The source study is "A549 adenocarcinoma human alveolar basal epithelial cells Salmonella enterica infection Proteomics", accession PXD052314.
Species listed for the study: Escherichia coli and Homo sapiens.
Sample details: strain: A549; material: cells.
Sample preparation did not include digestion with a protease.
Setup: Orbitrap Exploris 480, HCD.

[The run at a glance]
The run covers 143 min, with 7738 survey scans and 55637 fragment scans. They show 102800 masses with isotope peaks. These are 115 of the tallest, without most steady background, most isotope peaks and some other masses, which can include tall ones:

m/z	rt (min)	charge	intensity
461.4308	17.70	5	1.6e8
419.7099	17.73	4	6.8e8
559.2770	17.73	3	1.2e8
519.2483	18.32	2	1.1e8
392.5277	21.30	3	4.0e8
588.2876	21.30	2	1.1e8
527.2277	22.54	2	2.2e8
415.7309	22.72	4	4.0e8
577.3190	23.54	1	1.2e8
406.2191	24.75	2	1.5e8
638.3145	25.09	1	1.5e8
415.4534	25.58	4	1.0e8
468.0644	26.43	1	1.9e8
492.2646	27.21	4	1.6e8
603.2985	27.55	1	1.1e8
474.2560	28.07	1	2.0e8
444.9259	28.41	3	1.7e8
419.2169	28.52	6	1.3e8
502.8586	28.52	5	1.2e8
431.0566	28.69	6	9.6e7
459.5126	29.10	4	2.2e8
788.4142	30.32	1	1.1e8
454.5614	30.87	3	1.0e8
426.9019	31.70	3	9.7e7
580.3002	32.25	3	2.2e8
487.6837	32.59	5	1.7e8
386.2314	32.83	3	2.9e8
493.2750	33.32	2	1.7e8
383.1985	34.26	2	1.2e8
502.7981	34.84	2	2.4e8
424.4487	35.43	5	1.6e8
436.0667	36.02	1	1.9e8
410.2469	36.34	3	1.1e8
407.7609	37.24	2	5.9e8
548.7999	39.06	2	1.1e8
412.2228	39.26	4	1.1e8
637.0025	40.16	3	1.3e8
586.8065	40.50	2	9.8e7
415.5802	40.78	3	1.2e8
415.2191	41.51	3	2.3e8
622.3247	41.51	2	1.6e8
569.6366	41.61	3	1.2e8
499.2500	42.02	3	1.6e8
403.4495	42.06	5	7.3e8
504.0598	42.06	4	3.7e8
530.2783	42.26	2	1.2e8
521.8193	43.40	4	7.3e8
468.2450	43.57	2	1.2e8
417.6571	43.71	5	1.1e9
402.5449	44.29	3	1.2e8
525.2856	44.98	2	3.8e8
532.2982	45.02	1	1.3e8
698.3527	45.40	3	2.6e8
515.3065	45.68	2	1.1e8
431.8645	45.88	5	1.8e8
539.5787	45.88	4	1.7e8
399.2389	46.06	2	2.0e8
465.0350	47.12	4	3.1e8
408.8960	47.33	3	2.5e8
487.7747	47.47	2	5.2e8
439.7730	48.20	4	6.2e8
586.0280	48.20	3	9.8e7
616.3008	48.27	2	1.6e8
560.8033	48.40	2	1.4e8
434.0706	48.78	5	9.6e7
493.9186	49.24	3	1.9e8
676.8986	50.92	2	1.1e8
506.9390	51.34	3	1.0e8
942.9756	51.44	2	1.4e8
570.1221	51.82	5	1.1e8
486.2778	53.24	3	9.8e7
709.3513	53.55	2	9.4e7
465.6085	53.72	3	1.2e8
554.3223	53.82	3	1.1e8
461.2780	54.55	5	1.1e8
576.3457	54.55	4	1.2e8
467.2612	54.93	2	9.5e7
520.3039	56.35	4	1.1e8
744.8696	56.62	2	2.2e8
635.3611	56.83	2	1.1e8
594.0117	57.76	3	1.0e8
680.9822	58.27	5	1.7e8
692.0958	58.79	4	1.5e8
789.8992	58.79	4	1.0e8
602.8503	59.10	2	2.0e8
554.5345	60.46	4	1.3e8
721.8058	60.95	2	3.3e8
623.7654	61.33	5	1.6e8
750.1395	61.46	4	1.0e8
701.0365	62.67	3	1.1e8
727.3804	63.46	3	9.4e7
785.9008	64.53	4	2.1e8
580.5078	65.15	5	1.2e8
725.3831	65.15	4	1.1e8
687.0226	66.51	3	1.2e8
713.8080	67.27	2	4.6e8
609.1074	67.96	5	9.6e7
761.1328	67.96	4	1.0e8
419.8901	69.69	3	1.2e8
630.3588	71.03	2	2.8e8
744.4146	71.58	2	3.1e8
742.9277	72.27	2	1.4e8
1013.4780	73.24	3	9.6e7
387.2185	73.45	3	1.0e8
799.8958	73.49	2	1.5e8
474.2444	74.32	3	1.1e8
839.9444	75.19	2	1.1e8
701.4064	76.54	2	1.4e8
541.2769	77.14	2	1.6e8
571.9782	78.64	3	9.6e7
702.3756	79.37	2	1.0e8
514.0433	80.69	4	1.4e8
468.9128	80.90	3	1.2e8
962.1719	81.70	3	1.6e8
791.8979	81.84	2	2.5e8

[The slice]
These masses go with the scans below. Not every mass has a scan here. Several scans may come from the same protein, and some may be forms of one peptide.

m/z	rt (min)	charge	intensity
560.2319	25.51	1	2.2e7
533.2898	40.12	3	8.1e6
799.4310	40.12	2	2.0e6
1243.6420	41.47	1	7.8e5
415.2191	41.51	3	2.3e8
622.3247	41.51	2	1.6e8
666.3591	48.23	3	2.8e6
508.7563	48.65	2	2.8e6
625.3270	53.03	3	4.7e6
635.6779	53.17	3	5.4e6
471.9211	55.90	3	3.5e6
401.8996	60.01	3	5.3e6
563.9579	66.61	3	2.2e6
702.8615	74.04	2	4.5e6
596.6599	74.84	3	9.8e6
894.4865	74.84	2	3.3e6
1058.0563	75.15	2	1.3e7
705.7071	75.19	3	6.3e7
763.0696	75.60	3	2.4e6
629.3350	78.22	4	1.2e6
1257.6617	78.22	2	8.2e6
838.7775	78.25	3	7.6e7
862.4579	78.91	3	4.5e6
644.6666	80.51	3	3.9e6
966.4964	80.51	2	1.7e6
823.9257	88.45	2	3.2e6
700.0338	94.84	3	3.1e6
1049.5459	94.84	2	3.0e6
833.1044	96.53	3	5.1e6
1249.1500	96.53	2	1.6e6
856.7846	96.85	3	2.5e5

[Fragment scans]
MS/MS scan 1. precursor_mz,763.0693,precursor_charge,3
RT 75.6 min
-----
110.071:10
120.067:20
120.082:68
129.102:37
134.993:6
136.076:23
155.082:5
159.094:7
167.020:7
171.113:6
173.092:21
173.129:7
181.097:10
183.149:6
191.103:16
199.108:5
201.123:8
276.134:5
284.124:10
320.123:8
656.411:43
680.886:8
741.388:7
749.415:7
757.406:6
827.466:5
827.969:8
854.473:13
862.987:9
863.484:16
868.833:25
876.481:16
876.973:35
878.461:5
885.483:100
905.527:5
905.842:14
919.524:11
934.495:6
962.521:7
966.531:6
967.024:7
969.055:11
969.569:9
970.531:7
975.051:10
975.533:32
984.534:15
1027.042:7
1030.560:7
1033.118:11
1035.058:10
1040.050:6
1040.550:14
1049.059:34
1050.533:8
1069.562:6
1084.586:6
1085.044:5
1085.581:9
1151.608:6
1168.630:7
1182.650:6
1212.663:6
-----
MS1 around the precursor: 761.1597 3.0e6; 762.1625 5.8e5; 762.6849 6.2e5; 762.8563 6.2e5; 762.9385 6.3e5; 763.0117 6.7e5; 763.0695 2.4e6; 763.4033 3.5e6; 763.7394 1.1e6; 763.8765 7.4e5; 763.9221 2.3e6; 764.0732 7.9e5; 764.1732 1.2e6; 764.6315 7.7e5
Fragment ions:
120.067: y1
191.103: y2
827.969: b14^2
885.483: b15^2
984.534: b17^2
1049.059: b18^2
173.092: y2-H2O
876.481: b15-H2O^2
876.973: b15-NH3^2
975.533: b17-H2O^2
1040.050: b18-H2O^2
1040.550: b18-NH3^2
171.113: int PT-CO
181.097: int PT-H2O
199.108: int PT
120.082: immonium F
ID: QLFEELRRLAPITSDPTEAT - high, 90%
From: Pyruvate kinase PKM (PKM, P14618)

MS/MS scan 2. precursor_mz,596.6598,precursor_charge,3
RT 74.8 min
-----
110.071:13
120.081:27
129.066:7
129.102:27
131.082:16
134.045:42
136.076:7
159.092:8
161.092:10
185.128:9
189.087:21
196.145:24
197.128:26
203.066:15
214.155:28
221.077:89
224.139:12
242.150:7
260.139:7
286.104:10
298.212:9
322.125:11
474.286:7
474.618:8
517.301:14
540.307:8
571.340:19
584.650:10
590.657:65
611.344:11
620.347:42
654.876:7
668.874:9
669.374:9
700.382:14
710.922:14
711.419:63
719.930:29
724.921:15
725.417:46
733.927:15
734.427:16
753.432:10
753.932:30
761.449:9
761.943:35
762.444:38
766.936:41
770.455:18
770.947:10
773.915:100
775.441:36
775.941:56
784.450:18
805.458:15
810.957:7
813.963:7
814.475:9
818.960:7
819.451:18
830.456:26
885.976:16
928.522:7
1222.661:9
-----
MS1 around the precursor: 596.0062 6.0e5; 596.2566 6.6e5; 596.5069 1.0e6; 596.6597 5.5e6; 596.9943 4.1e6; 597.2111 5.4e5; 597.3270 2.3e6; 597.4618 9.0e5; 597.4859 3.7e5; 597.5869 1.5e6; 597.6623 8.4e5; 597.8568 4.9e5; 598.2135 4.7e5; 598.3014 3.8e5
Fragment ions:
134.045: y1
221.077: y2
322.125: y3
571.340: y10^2
700.382: y12^2
773.915: y13^2
830.456: y14^2
242.150: b2
733.927: b12^2
784.450: b13^2
203.066: y2-H2O
224.139: b2-H2O
620.347: b10-NH3^2
668.874: b11-NH3^2
724.921: b12-H2O^2
725.417: b12-NH3^2
775.441: b13-H2O^2
775.941: b13-NH3^2
818.960: b14-H2O^2
819.451: b14-NH3^2
214.155: a2
590.657: precursor-H2O^3
161.092: int TS-CO
185.128: int LA
189.087: int TS
120.081: immonium F
669.374: b11-NH3^2 M+1
734.427: b12^2 M+1
ID: QLFEELRRLAPITSD - very high, 99%
From: Pyruvate kinase PKM (PKM, P14618)

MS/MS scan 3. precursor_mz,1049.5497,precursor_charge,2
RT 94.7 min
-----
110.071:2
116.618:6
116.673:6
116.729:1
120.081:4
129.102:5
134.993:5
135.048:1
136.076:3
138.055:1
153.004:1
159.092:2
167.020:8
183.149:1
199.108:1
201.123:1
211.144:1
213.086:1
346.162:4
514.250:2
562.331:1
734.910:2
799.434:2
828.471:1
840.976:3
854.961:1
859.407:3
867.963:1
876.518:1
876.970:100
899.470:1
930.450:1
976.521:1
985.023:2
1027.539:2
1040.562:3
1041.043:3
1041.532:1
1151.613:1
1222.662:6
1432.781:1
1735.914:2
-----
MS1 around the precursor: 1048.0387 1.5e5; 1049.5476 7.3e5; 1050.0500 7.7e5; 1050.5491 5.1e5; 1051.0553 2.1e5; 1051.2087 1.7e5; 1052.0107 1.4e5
Fragment ions:
346.162: y3
859.407: y8
930.450: y9
734.910: y13^2
799.434: y14^2
899.470: b7
876.970: b15^2
985.023: y17-H2O^2
1222.662: b10-NH3
1735.914: b15-NH3
867.963: b15-H2O^2
1041.043: precursor-NH3^2
183.149: int PI-CO
199.108: int PT
211.144: int PI
213.086: int DP
514.250: int PITSD
120.081: immonium F
ID: (pyro)-QLFEELRRLAPITSDPTE - high, 90%
From: Pyruvate kinase PKM (PKM, P14618)

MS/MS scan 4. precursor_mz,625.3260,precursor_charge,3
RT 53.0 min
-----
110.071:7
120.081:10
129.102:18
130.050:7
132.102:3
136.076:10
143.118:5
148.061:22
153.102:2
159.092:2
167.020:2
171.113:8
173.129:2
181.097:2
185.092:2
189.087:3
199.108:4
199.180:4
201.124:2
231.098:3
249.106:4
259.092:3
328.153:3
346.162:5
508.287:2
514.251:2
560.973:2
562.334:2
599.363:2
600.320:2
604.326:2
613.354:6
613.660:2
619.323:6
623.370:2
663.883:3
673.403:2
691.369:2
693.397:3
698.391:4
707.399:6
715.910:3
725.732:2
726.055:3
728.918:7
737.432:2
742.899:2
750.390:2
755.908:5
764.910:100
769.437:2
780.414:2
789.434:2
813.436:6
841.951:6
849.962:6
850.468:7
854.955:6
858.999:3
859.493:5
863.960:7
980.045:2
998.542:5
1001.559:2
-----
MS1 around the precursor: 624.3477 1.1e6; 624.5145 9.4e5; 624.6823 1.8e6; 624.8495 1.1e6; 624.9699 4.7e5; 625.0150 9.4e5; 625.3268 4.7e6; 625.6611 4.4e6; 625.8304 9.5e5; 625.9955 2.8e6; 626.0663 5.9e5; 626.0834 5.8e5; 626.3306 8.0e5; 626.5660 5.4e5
Fragment ions:
148.061: y1
249.106: y2
346.162: y3
600.320: y11^2
508.287: b8^2
613.354: b10^2
663.883: b11^2
707.399: b12^2
764.910: b13^2
813.436: b14^2
863.960: b15^2
130.050: y1-H2O
231.098: y2-H2O
328.153: y3-H2O
998.542: b8-NH3
698.391: b12-H2O^2
755.908: b13-H2O^2
854.955: b15-H2O^2
619.323: precursor-H2O^3
171.113: int PT-CO
181.097: int PT-H2O
189.087: int TS
199.108: int PT
259.092: int EE
514.251: int PITSD
120.081: immonium F
ID: FEELRRLAPITSDPTE - very high, 99%
From: Pyruvate kinase PKM (PKM, P14618)

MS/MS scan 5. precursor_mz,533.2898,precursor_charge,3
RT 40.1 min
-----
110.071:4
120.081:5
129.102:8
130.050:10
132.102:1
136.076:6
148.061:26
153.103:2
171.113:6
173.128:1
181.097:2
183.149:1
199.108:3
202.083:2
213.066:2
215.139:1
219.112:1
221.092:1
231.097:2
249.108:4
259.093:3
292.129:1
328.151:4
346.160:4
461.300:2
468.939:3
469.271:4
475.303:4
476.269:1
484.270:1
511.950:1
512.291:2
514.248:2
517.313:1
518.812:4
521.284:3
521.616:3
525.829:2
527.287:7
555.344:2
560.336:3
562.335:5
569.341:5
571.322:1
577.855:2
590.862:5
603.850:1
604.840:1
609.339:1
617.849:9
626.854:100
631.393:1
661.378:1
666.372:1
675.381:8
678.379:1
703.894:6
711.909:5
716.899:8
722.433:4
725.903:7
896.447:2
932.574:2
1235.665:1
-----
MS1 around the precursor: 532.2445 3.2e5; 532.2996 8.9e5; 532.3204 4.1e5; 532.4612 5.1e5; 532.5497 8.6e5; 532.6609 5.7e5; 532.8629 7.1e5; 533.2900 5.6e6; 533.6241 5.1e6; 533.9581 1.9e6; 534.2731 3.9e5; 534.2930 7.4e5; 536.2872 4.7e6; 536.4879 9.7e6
Against scan 4, the neutral mass is about 276.11 Da lighter. The peaks in common include scan 4's y1, y2 and y3. Shifted by that mass, divided by the ion's charge: scan 4's b10^2 to 475.303 (b8^2 here), b11^2 to 525.829 (b9^2 here), b12^2 to 569.341 (b10^2 here), b13^2 to 626.854 (b11^2 here), b14^2 to 675.381 (b12^2 here).
Fragment ions:
148.061: y1
249.108: y2
346.160: y3
678.379: y12^2
555.344: b4
475.303: b8^2
525.829: b9^2
569.341: b10^2
626.854: b11^2
675.381: b12^2
725.903: b13^2
130.050: y1-H2O
231.097: y2-H2O
328.151: y3-H2O
722.433: b6-NH3
932.574: b8-NH3
517.313: b9-NH3^2
560.336: b10-H2O^2
1235.665: b11-NH3
617.849: b11-H2O^2
666.372: b12-H2O^2
716.899: b13-H2O^2
215.139: a2
527.287: precursor-H2O^3
171.113: int PT-CO
181.097: int PT-H2O
199.108: int PT
514.248: int PITSD
ID: ELRRLAPITSDPTE - very high, 98%
From: Pyruvate kinase PKM (PKM, P14618)

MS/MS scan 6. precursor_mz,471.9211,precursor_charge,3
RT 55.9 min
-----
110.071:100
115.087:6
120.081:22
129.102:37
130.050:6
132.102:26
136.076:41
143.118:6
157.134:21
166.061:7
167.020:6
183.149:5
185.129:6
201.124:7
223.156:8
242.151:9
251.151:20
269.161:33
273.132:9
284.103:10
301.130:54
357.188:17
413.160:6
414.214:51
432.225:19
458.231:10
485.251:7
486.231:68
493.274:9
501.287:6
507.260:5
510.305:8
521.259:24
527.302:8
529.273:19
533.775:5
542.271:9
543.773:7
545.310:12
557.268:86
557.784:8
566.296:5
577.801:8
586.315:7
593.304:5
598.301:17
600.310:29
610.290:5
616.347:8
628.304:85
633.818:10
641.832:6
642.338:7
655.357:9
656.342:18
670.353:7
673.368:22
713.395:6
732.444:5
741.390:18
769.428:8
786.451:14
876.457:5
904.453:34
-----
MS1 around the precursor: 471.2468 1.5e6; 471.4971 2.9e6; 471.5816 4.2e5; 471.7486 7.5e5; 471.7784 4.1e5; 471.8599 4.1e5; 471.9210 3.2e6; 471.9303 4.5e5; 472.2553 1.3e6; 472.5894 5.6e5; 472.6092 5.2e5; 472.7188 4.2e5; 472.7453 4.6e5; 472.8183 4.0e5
Fragment ions:
132.102: y1
510.305: y4
673.368: y5
786.451: y6
357.188: b3
486.231: b4
557.268: b5
628.304: b6
741.390: b7
904.453: b8
521.259: b9^2
577.801: b10^2
641.832: b11^2
242.151: y2-H2O
493.274: y4-NH3
656.342: y5-NH3
769.428: y6-NH3
610.290: b6-H2O
529.273: a5
600.310: a6
713.395: a7
876.457: a8
157.134: int AI-CO
185.129: int AI
223.156: int HL-CO
251.151: int HL
273.132: int YH-CO
301.130: int YH
414.214: int IYH
485.251: int AIYH
527.302: int IYHL
542.271: int YHLQ
110.071: immonium H
136.076: immonium Y
642.338: b11^2 M+1
ID: REAEAAIYHLQL - very high, 99%
From: Pyruvate kinase PKM (PKM, P14618)

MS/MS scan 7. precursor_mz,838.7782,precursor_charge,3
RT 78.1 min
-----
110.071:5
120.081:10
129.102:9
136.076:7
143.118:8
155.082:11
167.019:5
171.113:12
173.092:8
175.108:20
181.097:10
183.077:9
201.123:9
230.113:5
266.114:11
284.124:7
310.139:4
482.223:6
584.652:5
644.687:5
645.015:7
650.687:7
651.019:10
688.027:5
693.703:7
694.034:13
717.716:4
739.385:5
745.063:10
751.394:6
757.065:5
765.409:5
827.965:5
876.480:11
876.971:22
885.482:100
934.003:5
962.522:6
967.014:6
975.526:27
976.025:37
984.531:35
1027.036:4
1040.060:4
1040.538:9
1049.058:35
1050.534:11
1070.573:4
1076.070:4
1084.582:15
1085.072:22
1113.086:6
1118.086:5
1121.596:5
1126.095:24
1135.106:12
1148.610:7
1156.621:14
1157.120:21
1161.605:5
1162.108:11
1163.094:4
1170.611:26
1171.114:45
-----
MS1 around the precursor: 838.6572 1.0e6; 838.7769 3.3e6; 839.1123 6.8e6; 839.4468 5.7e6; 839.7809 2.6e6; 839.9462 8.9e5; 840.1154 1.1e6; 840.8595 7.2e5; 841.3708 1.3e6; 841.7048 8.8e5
Relative to scan 1, the neutral mass is about 227.13 Da heavier. Shared peaks include that scan's b14^2, b15^2, b17^2 and b18^2.
Fragment ions:
175.108: y2
827.965: b14^2
885.482: b15^2
934.003: b16^2
984.531: b17^2
1049.058: b18^2
1084.582: b19^2
1135.106: b20^2
1170.611: b21^2
876.480: b15-H2O^2
876.971: b15-NH3^2
975.526: b17-H2O^2
976.025: b17-NH3^2
1040.060: b18-H2O^2
1040.538: b18-NH3^2
1076.070: b19-NH3^2
1126.095: b20-H2O^2
1161.605: b21-H2O^2
1162.108: b21-NH3^2
143.118: int AV-CO
155.082: int AT-H2O
171.113: int AV
173.092: int AT
120.081: immonium F
1171.114: b21^2 M+1
ID: QLFEELRRLAPITSDPTEATAVG - high, 90%
From: Pyruvate kinase PKM (PKM, P14618)

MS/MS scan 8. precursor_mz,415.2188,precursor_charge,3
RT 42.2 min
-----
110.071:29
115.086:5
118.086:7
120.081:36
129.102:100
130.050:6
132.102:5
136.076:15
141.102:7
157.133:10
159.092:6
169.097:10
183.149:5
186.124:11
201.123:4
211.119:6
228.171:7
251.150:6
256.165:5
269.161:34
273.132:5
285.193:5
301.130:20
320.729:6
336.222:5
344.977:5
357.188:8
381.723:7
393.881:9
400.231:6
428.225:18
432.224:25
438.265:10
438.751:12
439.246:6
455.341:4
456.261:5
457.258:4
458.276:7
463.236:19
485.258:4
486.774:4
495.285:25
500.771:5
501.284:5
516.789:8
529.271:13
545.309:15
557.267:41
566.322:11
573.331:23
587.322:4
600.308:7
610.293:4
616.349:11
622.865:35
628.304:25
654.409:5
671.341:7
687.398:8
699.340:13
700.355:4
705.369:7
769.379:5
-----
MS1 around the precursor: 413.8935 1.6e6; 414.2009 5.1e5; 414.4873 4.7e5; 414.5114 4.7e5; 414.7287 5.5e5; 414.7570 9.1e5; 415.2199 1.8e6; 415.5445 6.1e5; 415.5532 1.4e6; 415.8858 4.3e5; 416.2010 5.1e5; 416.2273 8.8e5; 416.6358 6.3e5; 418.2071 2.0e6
Fragment ions:
132.102: y1
269.161: y2
432.224: y3
545.309: y4
616.349: y5
357.188: b3
428.225: b4
557.267: b5
628.304: b6
699.340: b7
251.150: y2-H2O
211.119: b2-NH3
610.293: b6-H2O
400.231: a4
529.271: a5
600.308: a6
256.165: int AAI
110.071: immonium H
136.076: immonium Y
ID: AREAEAAIYHL - very high, 99%
From: Pyruvate kinase PKM (PKM, P14618)

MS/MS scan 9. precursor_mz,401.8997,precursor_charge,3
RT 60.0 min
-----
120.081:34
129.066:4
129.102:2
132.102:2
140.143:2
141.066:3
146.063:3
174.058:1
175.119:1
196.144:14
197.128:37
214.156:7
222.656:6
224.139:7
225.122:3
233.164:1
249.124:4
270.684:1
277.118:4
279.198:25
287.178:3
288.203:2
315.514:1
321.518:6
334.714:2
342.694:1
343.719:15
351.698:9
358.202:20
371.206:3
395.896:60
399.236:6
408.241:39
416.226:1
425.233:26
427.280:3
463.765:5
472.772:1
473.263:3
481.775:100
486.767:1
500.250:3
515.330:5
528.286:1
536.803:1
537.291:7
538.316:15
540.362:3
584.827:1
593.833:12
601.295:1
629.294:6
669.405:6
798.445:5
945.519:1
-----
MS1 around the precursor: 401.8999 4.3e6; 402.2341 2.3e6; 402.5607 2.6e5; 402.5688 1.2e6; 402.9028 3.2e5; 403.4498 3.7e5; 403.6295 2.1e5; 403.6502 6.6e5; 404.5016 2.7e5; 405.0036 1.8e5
Against scan 2, the neutral mass is about 584.28 Da lighter. Moved by the same mass, divided by the ion's charge: that scan's y10^2 to 279.198 (y4^2 here), y12^2 to 408.241 (y6^2 here), y13^2 to 481.775 (y7^2 here), y14^2 to 538.316 (y8^2 here).
Fragment ions:
132.102: y1
288.203: y2
222.656: y3^2
279.198: y4^2
343.719: y5^2
408.241: y6^2
481.775: y7^2
321.518: y7^3
538.316: y8^2
536.803: b8^2
427.280: y3-NH3
540.362: y4-NH3
270.684: y4-NH3^2
669.405: y5-NH3
334.714: y5-H2O^2
798.445: y6-NH3
399.236: y6-H2O^2
945.519: y7-NH3
472.772: y7-H2O^2
473.263: y7-NH3^2
224.139: b2-H2O
225.122: b2-NH3
371.206: b3-H2O
500.250: b4-H2O
629.294: b5-H2O
528.286: b8-NH3^2
214.156: a2
395.896: precursor-H2O^3
249.124: int FE-CO
277.118: int FE
120.081: immonium F
ID: QLFEELRRL - very high, 99%
From: Pyruvate kinase PKM (PKM, P14618)

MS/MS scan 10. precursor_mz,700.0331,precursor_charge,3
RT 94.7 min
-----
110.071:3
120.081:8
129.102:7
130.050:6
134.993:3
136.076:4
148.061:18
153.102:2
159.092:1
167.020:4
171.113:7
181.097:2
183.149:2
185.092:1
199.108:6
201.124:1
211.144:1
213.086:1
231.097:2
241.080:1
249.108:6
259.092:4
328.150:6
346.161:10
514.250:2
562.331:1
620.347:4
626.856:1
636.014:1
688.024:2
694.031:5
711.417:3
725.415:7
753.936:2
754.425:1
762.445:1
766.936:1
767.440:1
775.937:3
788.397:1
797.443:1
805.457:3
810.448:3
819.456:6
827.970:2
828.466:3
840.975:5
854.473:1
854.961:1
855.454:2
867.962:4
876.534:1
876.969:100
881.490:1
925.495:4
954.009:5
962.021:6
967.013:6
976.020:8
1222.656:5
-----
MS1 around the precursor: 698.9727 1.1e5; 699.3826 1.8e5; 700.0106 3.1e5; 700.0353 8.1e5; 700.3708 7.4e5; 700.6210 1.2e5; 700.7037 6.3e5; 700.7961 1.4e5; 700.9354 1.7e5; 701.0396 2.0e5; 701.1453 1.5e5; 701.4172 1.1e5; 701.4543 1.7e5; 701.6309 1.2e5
Compared with scan 4, the neutral mass is about 224.12 Da heavier. Recurring here: scan 4's y1, y2 and y3. Shifted by that mass, divided by the ion's charge: that scan's b8^2 to 620.347 (b10^2 here), b10^2 to 725.415 (b12^2 here), b11^2 to 775.937 (b13^2 here), b12^2 to 819.456 (b14^2 here), b13^2 to 876.969 (b15^2 here).
Fragment ions:
148.061: y1
249.108: y2
346.161: y3
620.347: b10^2
725.415: b12^2
775.937: b13^2
819.456: b14^2
876.969: b15^2
925.495: b16^2
976.020: b17^2
130.050: y1-H2O
231.097: y2-H2O
328.150: y3-H2O
1222.656: b10-NH3
766.936: b13-H2O^2
810.448: b14-H2O^2
867.962: b15-H2O^2
967.013: b17-H2O^2
694.031: precursor-H2O^3
171.113: int PT-CO
181.097: int PT-H2O
183.149: int PI-CO
185.092: int DP-CO
199.108: int PT
211.144: int PI
213.086: int DP
259.092: int EE
514.250: int PITSD
120.081: immonium F
767.440: b13-H2O^2 M+1
ID: (pyro)-QLFEELRRLAPITSDPTE - high, 90%
From: Pyruvate kinase PKM (PKM, P14618)

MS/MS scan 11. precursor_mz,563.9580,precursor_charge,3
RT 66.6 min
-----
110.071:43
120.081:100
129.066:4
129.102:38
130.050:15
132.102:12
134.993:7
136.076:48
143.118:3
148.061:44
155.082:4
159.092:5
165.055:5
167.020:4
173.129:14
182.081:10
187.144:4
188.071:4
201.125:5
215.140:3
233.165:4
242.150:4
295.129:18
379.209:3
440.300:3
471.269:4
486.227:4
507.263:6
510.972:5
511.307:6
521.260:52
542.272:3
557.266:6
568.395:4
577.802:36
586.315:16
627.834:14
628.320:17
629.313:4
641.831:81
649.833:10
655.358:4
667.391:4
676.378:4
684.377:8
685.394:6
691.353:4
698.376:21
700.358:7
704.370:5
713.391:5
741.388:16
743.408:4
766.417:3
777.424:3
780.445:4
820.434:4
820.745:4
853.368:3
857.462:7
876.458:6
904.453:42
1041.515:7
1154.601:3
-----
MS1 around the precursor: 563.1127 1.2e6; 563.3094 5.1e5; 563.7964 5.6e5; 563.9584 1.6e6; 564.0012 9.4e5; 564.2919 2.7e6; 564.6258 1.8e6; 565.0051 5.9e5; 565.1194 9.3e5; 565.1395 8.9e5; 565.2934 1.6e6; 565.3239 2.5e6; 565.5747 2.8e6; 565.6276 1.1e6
Compared with scan 6, this peptide measures about 276.11 Da heavier. The peaks in common include that scan's b4, b5, b7, b8, b9^2, b10^2 and b11^2.
Fragment ions:
148.061: y1
295.129: y2
486.227: b4
557.266: b5
741.388: b7
904.453: b8
1041.515: b9
521.260: b9^2
1154.601: b10
577.802: b10^2
641.831: b11^2
698.376: b12^2
130.050: y1-H2O
713.391: a7
876.458: a8
242.150: int LQ
379.209: int HLQ
542.272: int YHLQ
110.071: immonium H
120.081: immonium F
136.076: immonium Y
ID: REAEAAIYHLQLFE - very high, 99%
From: Pyruvate kinase PKM (PKM, P14618)

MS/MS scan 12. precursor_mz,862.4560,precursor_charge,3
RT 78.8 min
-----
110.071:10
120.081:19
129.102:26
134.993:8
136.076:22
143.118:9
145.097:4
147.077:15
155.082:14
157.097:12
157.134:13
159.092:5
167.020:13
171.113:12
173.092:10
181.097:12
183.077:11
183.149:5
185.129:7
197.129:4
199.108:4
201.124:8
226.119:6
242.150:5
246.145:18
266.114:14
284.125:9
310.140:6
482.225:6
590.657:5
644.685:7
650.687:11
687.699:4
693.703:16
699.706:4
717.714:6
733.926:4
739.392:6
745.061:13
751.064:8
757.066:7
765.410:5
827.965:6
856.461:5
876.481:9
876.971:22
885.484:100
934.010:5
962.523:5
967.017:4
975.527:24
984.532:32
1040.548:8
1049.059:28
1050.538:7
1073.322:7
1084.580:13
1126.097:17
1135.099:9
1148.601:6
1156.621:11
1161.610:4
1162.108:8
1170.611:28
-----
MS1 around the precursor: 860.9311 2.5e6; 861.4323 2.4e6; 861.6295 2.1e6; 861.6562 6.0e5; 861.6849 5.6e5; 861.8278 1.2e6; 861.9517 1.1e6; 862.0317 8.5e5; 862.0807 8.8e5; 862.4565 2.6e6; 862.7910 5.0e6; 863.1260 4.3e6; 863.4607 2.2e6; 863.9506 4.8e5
Compared with scan 7, this peptide measures about 71.03 Da heavier. The peaks in common include that scan's b14^2, b15^2, b16^2, b17^2, b18^2, b19^2, b20^2 and b21^2. Shifted by that mass: that scan's y2 to 246.145 (y3 here).
Fragment ions:
147.077: y2
246.145: y3
242.150: b2
733.926: b12^2
827.965: b14^2
885.484: b15^2
934.010: b16^2
984.532: b17^2
1049.059: b18^2
1084.580: b19^2
1135.099: b20^2
1170.611: b21^2
876.481: b15-H2O^2
876.971: b15-NH3^2
975.527: b17-H2O^2
1040.548: b18-NH3^2
1126.097: b20-H2O^2
1161.610: b21-H2O^2
1162.108: b21-NH3^2
856.461: precursor-H2O^3
129.102: int VG-CO
143.118: int AV-CO
145.097: int AT-CO
155.082: int AT-H2O
157.097: int VG
157.134: int LA-CO
171.113: int AV
173.092: int AT
181.097: int PT-H2O
185.129: int LA
199.108: int PT
120.081: immonium F
ID: QLFEELRRLAPITSDPTEATAVGA - high, 90%
From: Pyruvate kinase PKM (PKM, P14618)

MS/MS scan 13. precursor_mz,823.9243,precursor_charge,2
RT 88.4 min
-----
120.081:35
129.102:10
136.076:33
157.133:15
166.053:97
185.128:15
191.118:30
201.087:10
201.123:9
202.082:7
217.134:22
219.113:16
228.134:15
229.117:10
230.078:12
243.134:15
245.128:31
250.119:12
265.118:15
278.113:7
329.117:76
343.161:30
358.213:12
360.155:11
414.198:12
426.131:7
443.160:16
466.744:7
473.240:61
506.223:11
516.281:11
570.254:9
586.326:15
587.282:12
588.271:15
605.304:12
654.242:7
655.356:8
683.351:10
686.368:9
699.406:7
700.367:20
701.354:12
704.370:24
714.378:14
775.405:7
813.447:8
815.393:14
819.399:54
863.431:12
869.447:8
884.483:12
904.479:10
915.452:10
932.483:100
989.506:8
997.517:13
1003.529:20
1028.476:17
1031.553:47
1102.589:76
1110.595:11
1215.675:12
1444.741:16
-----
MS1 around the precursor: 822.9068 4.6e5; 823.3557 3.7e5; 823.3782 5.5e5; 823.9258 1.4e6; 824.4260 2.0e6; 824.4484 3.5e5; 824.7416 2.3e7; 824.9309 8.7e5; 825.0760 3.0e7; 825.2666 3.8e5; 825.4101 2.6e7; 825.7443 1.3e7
Fragment ions:
201.087: b2
343.161: b4
869.447: b8
997.517: b9
1110.595: b10
243.134: y2-H2O
120.081: immonium F
136.076: immonium Y
ID: AEAAIYHLQLFEEL - high, 90%
From: Pyruvate kinase PKM (PKM, P14618)
Further peaks fit a co-eluting peptide: AFNSGKVDIVAINDPFIDLNYM(ox), charge 3, m/z 824.74; its peaks: y1 166.053, b2 219.113, y2 329.117, y3 443.160, b6 605.304, b7 704.370, b8 819.399, b9 932.483, y8 1028.476, b10 1031.553, b11 1102.589, b12 1215.675, b14 1444.741

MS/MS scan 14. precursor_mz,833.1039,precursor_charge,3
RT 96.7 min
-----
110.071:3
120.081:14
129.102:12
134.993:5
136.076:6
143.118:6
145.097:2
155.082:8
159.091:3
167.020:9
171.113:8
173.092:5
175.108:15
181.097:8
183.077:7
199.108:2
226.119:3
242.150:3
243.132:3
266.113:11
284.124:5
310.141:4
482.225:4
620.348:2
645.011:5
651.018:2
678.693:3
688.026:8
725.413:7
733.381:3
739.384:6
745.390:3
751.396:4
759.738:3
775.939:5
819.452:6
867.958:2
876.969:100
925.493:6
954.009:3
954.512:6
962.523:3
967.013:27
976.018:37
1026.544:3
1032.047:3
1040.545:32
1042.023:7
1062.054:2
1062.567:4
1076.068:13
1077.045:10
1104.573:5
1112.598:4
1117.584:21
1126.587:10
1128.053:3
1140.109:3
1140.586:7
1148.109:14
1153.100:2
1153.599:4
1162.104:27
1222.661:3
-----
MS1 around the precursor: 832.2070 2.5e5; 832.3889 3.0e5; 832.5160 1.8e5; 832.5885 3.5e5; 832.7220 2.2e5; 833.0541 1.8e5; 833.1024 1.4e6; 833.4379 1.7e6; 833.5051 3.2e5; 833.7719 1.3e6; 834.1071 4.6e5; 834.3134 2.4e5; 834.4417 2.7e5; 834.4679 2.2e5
Against scan 7, this peptide measures about 17.02 Da lighter. Shared peaks include scan 7's y2. Shifted by that mass, divided by the ion's charge: scan 7's b14^2 to 819.452, b15^2 to 876.969, b16^2 to 925.493, b17^2 to 976.018, b18^2 to 1040.545.
Fragment ions:
175.108: y2
620.348: b10^2
725.413: b12^2
775.939: b13^2
819.452: b14^2
876.969: b15^2
925.493: b16^2
976.018: b17^2
1040.545: b18^2
1076.068: b19^2
1126.587: b20^2
1162.104: b21^2
1222.661: b10-NH3
867.958: b15-H2O^2
967.013: b17-H2O^2
1117.584: b20-H2O^2
1153.100: b21-H2O^2
1153.599: b21-NH3^2
143.118: int AV-CO
145.097: int AT-CO
155.082: int AT-H2O
171.113: int AV
173.092: int AT
181.097: int PT-H2O
199.108: int PT
243.132: int EL
120.081: immonium F
ID: (pyro)-QLFEELRRLAPITSDPTEATAVG - very high, 99%
From: Pyruvate kinase PKM (PKM, P14618)

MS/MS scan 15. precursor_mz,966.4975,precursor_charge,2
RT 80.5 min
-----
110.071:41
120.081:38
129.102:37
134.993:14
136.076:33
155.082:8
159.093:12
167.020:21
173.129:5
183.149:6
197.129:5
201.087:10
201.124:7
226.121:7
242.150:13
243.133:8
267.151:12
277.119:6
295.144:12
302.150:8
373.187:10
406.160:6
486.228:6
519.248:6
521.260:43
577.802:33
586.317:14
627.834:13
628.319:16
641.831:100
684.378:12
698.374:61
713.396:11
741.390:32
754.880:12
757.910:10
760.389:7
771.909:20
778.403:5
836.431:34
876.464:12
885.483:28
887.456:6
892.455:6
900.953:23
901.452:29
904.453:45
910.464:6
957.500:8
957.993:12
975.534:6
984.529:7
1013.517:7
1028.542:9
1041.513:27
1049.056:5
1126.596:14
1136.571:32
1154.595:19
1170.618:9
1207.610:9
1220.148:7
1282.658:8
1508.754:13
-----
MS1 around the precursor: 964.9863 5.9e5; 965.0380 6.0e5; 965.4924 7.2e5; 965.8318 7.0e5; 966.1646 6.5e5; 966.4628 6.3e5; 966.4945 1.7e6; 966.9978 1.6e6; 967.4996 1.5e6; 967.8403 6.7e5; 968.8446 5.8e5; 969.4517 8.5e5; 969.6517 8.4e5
Relative to scan 11, this peptide measures about 242.13 Da heavier. Recurring here: that scan's b7, b8, b9, b9^2, b10, b10^2, b11^2 and b12^2.
Fragment ions:
778.403: y6
1028.542: y8
486.228: b4
741.390: b7
904.453: b8
1041.513: b9
521.260: b9^2
1154.595: b10
577.802: b10^2
1282.658: b11
641.831: b11^2
698.374: b12^2
771.909: b13^2
836.431: b14^2
900.953: b15^2
243.133: y2-H2O
519.248: y4-H2O
760.389: y6-H2O
713.396: a7
876.464: a8
1013.517: a9
1126.596: a10
957.500: precursor-H2O^2
957.993: precursor-NH3^2
201.087: int EA
242.150: int LQ
277.119: int FE
406.160: int FEE
110.071: immonium H
120.081: immonium F
136.076: immonium Y
901.452: b15^2 M+1
ID: REAEAAIYHLQLFEEL - very high, 99%
From: Pyruvate kinase PKM (PKM, P14618)

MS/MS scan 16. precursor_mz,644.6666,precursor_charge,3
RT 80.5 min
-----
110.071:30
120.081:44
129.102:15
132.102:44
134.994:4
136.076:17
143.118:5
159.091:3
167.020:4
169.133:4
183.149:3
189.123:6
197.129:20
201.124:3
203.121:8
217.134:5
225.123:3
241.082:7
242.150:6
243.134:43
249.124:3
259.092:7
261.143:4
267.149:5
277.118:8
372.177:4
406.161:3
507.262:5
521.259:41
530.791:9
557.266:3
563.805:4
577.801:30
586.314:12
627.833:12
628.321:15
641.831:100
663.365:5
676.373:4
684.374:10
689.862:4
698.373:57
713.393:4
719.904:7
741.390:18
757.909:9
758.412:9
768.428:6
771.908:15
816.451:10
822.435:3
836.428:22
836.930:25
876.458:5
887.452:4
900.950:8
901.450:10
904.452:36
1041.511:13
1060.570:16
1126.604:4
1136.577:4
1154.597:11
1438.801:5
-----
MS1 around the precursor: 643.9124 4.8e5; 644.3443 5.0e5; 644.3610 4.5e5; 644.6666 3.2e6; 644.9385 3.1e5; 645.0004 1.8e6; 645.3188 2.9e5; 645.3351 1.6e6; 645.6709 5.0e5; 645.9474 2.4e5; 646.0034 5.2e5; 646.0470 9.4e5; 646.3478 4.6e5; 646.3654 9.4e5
The same neutral mass as scan 15, at another charge and at about the same time. Recurring here: scan 15's b9^2, b10, b10^2, b11^2, b12^2, b13^2, b14^2 and b15^2.
Fragment ions:
132.102: y1
261.143: y2
557.266: b5
741.390: b7
904.452: b8
1041.511: b9
521.259: b9^2
1154.597: b10
577.801: b10^2
641.831: b11^2
698.373: b12^2
771.908: b13^2
836.428: b14^2
900.950: b15^2
243.134: y2-H2O
372.177: y3-H2O
1136.577: b10-H2O
689.862: b12-NH3^2
713.393: a7
876.458: a8
1126.604: a10
241.082: int EE-H2O
242.150: int LQ
249.124: int FE-CO
259.092: int EE
277.118: int FE
406.161: int FEE
110.071: immonium H
120.081: immonium F
136.076: immonium Y
836.930: b14^2 M+1
901.450: b15^2 M+1
ID: REAEAAIYHLQLFEEL - very high, 99%
From: Pyruvate kinase PKM (PKM, P14618)

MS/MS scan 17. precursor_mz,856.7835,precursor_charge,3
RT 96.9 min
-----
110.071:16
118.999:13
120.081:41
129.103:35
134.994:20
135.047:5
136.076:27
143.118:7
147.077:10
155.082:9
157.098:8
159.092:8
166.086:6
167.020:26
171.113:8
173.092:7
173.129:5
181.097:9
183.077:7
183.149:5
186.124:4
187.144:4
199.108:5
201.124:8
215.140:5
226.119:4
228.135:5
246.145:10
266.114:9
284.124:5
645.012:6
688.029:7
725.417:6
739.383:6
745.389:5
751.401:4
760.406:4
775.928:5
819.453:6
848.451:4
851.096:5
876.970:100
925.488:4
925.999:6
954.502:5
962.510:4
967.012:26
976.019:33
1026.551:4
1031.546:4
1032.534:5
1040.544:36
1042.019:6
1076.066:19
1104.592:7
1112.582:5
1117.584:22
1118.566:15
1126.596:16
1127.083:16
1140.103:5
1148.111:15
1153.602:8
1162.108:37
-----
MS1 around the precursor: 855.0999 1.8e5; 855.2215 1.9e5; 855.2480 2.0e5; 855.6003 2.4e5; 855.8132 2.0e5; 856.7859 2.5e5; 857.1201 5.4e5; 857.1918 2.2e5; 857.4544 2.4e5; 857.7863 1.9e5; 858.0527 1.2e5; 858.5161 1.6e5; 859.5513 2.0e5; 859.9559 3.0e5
Relative to scan 12, this peptide measures about 17.02 Da lighter. Recurring here: scan 12's y2 and y3. Shifted by that mass, divided by the ion's charge: scan 12's b12^2 to 725.417, b14^2 to 819.453, b15^2 to 876.970, b16^2 to 925.488, b17^2 to 976.019.
Fragment ions:
147.077: y2
246.145: y3
725.417: b12^2
775.928: b13^2
819.453: b14^2
876.970: b15^2
925.488: b16^2
976.019: b17^2
1040.544: b18^2
1076.066: b19^2
1126.596: b20^2
1162.108: b21^2
228.135: y3-H2O
967.012: b17-H2O^2
1031.546: b18-H2O^2
1117.584: b20-H2O^2
1153.602: b21-NH3^2
851.096: precursor-NH3^3
129.103: int VG-CO
143.118: int AV-CO
155.082: int AT-H2O
157.098: int VG
171.113: int AV
173.092: int AT
181.097: int PT-H2O
187.144: int IT-CO
199.108: int PT
215.140: int IT
120.081: immonium F
ID: (pyro)-QLFEELRRLAPITSDPTEATAVGA - high, 90%
From: Pyruvate kinase PKM (PKM, P14618)

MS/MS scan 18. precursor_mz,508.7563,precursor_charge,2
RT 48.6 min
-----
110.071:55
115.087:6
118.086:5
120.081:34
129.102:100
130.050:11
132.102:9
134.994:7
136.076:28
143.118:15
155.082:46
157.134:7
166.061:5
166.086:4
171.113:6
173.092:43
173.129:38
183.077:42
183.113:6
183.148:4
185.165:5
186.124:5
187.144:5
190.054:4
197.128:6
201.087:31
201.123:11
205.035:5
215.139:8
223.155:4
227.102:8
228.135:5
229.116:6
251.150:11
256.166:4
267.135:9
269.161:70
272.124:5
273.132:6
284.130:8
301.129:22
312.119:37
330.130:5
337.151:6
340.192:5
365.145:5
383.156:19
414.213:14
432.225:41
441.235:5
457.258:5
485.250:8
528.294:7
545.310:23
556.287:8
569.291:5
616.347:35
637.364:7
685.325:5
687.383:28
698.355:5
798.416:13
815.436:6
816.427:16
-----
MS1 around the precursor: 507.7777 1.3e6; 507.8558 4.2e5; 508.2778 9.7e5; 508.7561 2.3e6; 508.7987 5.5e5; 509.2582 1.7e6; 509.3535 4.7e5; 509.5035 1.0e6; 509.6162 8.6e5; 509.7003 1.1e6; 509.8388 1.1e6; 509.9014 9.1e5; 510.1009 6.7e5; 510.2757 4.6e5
Relative to scan 8, this peptide measures about 227.14 Da lighter. The peaks in common include that scan's y1, y2, y3, y4 and y5. Shifted by that mass: scan 8's b4 to 201.087 (b2 here), b5 to 330.130 (b3 here).
Fragment ions:
132.102: y1
269.161: y2
432.225: y3
545.310: y4
616.347: y5
687.383: y6
816.427: y7
201.087: b2
330.130: b3
251.150: y2-H2O
414.213: y3-H2O
798.416: y7-H2O
183.077: b2-H2O
312.119: b3-H2O
383.156: b4-H2O
173.092: a2
256.166: int AAI
272.124: int AEA
301.129: int YH
485.250: int AIYH
110.071: immonium H
136.076: immonium Y
ID: EAEAAIYHL - very high, 99%
From: Pyruvate kinase PKM (PKM, P14618)

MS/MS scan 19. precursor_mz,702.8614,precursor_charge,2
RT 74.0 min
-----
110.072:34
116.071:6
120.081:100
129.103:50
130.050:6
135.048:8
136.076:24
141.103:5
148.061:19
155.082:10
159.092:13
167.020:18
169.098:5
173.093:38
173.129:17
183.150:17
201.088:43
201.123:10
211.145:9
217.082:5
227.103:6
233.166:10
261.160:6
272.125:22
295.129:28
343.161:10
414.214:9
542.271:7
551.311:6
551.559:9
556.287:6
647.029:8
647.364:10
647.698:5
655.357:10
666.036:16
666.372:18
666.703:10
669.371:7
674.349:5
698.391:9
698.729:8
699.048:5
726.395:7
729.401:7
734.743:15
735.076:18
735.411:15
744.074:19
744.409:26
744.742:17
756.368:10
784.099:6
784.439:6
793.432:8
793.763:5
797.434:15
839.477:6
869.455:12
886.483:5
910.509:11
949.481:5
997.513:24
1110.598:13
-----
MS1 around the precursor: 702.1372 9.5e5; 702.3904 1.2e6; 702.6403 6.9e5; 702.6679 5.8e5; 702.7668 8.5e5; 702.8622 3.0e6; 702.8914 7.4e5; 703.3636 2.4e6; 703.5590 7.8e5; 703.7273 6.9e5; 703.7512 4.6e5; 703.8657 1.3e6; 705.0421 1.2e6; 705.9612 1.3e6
Compared with scan 13, this peptide measures about 242.13 Da lighter. Shared peaks include scan 13's b2, b4, b8, b9 and b10.
Fragment ions:
148.061: y1
295.129: y2
949.481: y7
201.088: b2
272.125: b3
343.161: b4
756.368: b7
869.455: b8
997.513: b9
1110.598: b10
130.050: y1-H2O
173.093: a2
233.166: int LF-CO
261.160: int LF
414.214: int IYH
542.271: int YHLQ
110.072: immonium H
120.081: immonium F
136.076: immonium Y
ID: AEAAIYHLQLFE - very high, 99%
From: Pyruvate kinase PKM (PKM, P14618)

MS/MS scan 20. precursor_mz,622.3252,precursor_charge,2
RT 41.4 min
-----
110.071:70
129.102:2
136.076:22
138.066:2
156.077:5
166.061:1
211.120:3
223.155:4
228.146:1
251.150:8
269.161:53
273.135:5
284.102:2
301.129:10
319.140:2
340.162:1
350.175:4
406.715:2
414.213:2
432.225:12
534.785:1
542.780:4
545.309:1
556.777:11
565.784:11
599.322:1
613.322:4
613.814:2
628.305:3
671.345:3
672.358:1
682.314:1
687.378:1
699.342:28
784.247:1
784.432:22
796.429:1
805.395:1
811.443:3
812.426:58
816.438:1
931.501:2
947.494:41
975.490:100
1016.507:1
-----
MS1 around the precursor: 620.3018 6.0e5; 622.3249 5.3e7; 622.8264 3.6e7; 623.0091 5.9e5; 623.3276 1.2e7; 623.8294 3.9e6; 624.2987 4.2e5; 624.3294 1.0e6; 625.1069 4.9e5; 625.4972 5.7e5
Same neutral mass as scan 8, in a different charge state. Recurring here: scan 8's b6, b7, y2, y3 and y4.
Fragment ions:
269.161: y2
432.225: y3
545.309: y4
687.378: y6
1016.507: y9
228.146: b2
628.305: b6
699.342: b7
350.175: b7^2
812.426: b8
406.715: b8^2
975.490: b9
556.777: b10^2
251.150: y2-H2O
414.213: y3-H2O
211.120: b2-NH3
340.162: b3-NH3
682.314: b7-NH3
671.345: a7
784.432: a8
947.494: a9
613.322: precursor-H2O^2
613.814: precursor-NH3^2
273.135: int YH-CO
301.129: int YH
110.071: immonium H
136.076: immonium Y
ID: AREAEAAIYHL - very high, 99%
From: Pyruvate kinase PKM (PKM, P14618)

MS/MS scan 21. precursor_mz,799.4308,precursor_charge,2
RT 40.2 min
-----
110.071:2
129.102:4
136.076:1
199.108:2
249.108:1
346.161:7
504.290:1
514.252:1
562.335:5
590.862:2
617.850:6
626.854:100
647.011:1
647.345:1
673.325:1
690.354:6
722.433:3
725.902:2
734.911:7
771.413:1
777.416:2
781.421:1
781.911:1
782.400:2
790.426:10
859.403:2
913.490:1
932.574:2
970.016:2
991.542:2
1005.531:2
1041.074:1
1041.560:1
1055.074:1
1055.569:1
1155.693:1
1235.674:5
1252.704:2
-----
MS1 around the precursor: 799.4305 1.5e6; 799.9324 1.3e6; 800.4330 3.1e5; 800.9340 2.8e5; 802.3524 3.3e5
Same neutral mass as scan 5, at another charge and at about the same time. Recurring here: that scan's b11^2, b13^2, y2 and y3.
Fragment ions:
249.108: y2
346.161: y3
859.403: y8
734.911: y13^2
1252.704: b11
626.854: b11^2
725.902: b13^2
722.433: b6-NH3
932.574: b8-NH3
1235.674: b11-NH3
617.850: b11-H2O^2
790.426: precursor-H2O^2
199.108: int PT
514.252: int PITSD
ID: ELRRLAPITSDPTE - high, 90%
From: Pyruvate kinase PKM (PKM, P14618)

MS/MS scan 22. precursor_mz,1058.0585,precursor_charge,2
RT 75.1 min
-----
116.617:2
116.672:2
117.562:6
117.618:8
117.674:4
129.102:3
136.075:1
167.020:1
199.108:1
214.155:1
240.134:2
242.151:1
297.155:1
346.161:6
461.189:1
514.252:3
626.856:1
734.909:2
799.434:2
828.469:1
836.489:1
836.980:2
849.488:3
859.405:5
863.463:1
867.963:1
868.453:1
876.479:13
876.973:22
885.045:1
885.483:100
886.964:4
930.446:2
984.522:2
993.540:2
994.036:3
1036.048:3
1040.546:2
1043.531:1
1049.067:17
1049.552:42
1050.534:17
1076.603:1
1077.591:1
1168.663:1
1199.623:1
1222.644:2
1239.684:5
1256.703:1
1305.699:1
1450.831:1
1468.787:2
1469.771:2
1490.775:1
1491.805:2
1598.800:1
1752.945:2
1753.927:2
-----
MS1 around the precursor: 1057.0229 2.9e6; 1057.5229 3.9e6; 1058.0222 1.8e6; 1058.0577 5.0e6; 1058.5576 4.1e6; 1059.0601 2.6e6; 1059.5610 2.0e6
Compared with scan 3, this peptide measures about 17.02 Da heavier. Recurring here: that scan's y3, y8, y9, y13^2 and y14^2. Shifted by that mass, divided by the ion's charge: that scan's b15^2 to 885.483.
Fragment ions:
346.161: y3
461.189: y4
859.405: y8
930.446: y9
1043.531: y10
1199.623: y11
1468.787: y13
734.909: y13^2
799.434: y14^2
994.036: y17^2
242.151: b2
1256.703: b10
885.483: b15^2
984.522: b17^2
1168.663: b9-NH3
1239.684: b10-NH3
1752.945: b15-NH3
876.479: b15-H2O^2
876.973: b15-NH3^2
214.155: a2
1049.067: precursor-H2O^2
1049.552: precursor-NH3^2
199.108: int PT
514.252: int PITSD
ID: QLFEELRRLAPITSDPTE - very high, 99%
From: Pyruvate kinase PKM (PKM, P14618)

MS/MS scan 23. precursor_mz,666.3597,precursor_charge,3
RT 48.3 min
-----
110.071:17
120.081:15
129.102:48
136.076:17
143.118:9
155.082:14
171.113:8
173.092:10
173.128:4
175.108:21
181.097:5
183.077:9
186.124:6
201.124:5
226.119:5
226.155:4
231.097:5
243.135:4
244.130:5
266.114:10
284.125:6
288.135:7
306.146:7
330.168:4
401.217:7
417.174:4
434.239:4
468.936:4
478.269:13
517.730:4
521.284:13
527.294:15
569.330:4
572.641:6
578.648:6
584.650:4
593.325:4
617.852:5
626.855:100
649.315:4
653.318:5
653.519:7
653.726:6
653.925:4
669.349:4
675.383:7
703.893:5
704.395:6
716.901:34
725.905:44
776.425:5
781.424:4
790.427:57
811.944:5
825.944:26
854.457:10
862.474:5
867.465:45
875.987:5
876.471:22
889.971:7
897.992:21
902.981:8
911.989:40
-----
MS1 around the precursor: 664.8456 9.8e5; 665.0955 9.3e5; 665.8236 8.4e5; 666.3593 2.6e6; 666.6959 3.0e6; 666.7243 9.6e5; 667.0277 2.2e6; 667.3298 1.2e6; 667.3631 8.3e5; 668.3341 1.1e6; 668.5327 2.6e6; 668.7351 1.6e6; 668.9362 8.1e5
Against scan 5, this peptide measures about 399.21 Da heavier. The peaks in common include scan 5's b11^2, b12^2 and b13^2.
Fragment ions:
175.108: y2
243.135: b2
626.855: b11^2
675.383: b12^2
725.905: b13^2
790.427: b14^2
825.944: b15^2
876.471: b16^2
911.989: b17^2
617.852: b11-H2O^2
716.901: b13-H2O^2
781.424: b14-H2O^2
867.465: b16-H2O^2
902.981: b17-H2O^2
143.118: int AV-CO
155.082: int AT-H2O
171.113: int AV
173.092: int AT
226.119: int ATA-H2O
231.097: int TE
244.130: int ATA
ID: ELRRLAPITSDPTEATAVG - very high, 99%
From: Pyruvate kinase PKM (PKM, P14618)

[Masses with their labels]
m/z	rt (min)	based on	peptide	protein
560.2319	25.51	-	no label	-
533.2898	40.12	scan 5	ELRRLAPITSDPTE	PKM
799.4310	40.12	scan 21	ELRRLAPITSDPTE	PKM
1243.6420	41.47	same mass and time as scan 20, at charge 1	AREAEAAIYHL	PKM
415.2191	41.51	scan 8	AREAEAAIYHL	PKM
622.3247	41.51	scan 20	AREAEAAIYHL	PKM
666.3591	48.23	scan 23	ELRRLAPITSDPTEATAVG	PKM
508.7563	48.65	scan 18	EAEAAIYHL	PKM
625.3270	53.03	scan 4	FEELRRLAPITSDPTE	PKM
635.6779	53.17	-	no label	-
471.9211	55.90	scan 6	REAEAAIYHLQL	PKM
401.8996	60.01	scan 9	QLFEELRRL	PKM
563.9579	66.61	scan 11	REAEAAIYHLQLFE	PKM
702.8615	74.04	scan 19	AEAAIYHLQLFE	PKM
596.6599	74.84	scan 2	QLFEELRRLAPITSD	PKM
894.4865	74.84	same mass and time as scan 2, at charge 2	QLFEELRRLAPITSD	PKM
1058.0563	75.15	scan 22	QLFEELRRLAPITSDPTE	PKM
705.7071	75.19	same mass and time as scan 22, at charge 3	QLFEELRRLAPITSDPTE	PKM
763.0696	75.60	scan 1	QLFEELRRLAPITSDPTEAT	PKM
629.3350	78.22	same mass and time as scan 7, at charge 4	QLFEELRRLAPITSDPTEATAVG	PKM
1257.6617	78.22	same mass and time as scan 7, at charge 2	QLFEELRRLAPITSDPTEATAVG	PKM
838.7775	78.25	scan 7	QLFEELRRLAPITSDPTEATAVG	PKM
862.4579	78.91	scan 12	QLFEELRRLAPITSDPTEATAVGA	PKM
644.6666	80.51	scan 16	REAEAAIYHLQLFEEL	PKM
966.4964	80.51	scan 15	REAEAAIYHLQLFEEL	PKM
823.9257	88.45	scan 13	AEAAIYHLQLFEEL	PKM
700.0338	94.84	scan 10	(pyro)-QLFEELRRLAPITSDPTE	PKM
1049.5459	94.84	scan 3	(pyro)-QLFEELRRLAPITSDPTE	PKM
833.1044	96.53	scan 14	(pyro)-QLFEELRRLAPITSDPTEATAVG	PKM
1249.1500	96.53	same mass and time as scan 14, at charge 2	(pyro)-QLFEELRRLAPITSDPTEATAVG	PKM
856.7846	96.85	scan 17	(pyro)-QLFEELRRLAPITSDPTEATAVGA	PKM

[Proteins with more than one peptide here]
- Scans 1, 2, 3, 4, 5, 6, 7, 8, 9, 10, 11, 12, 13, 14, 15, 16, 17, 18, 19, 20, 21, 22 and 23: 16 peptides of Pyruvate kinase PKM (PKM, P14618). These scans cover residues 382-416 of its 531 residues.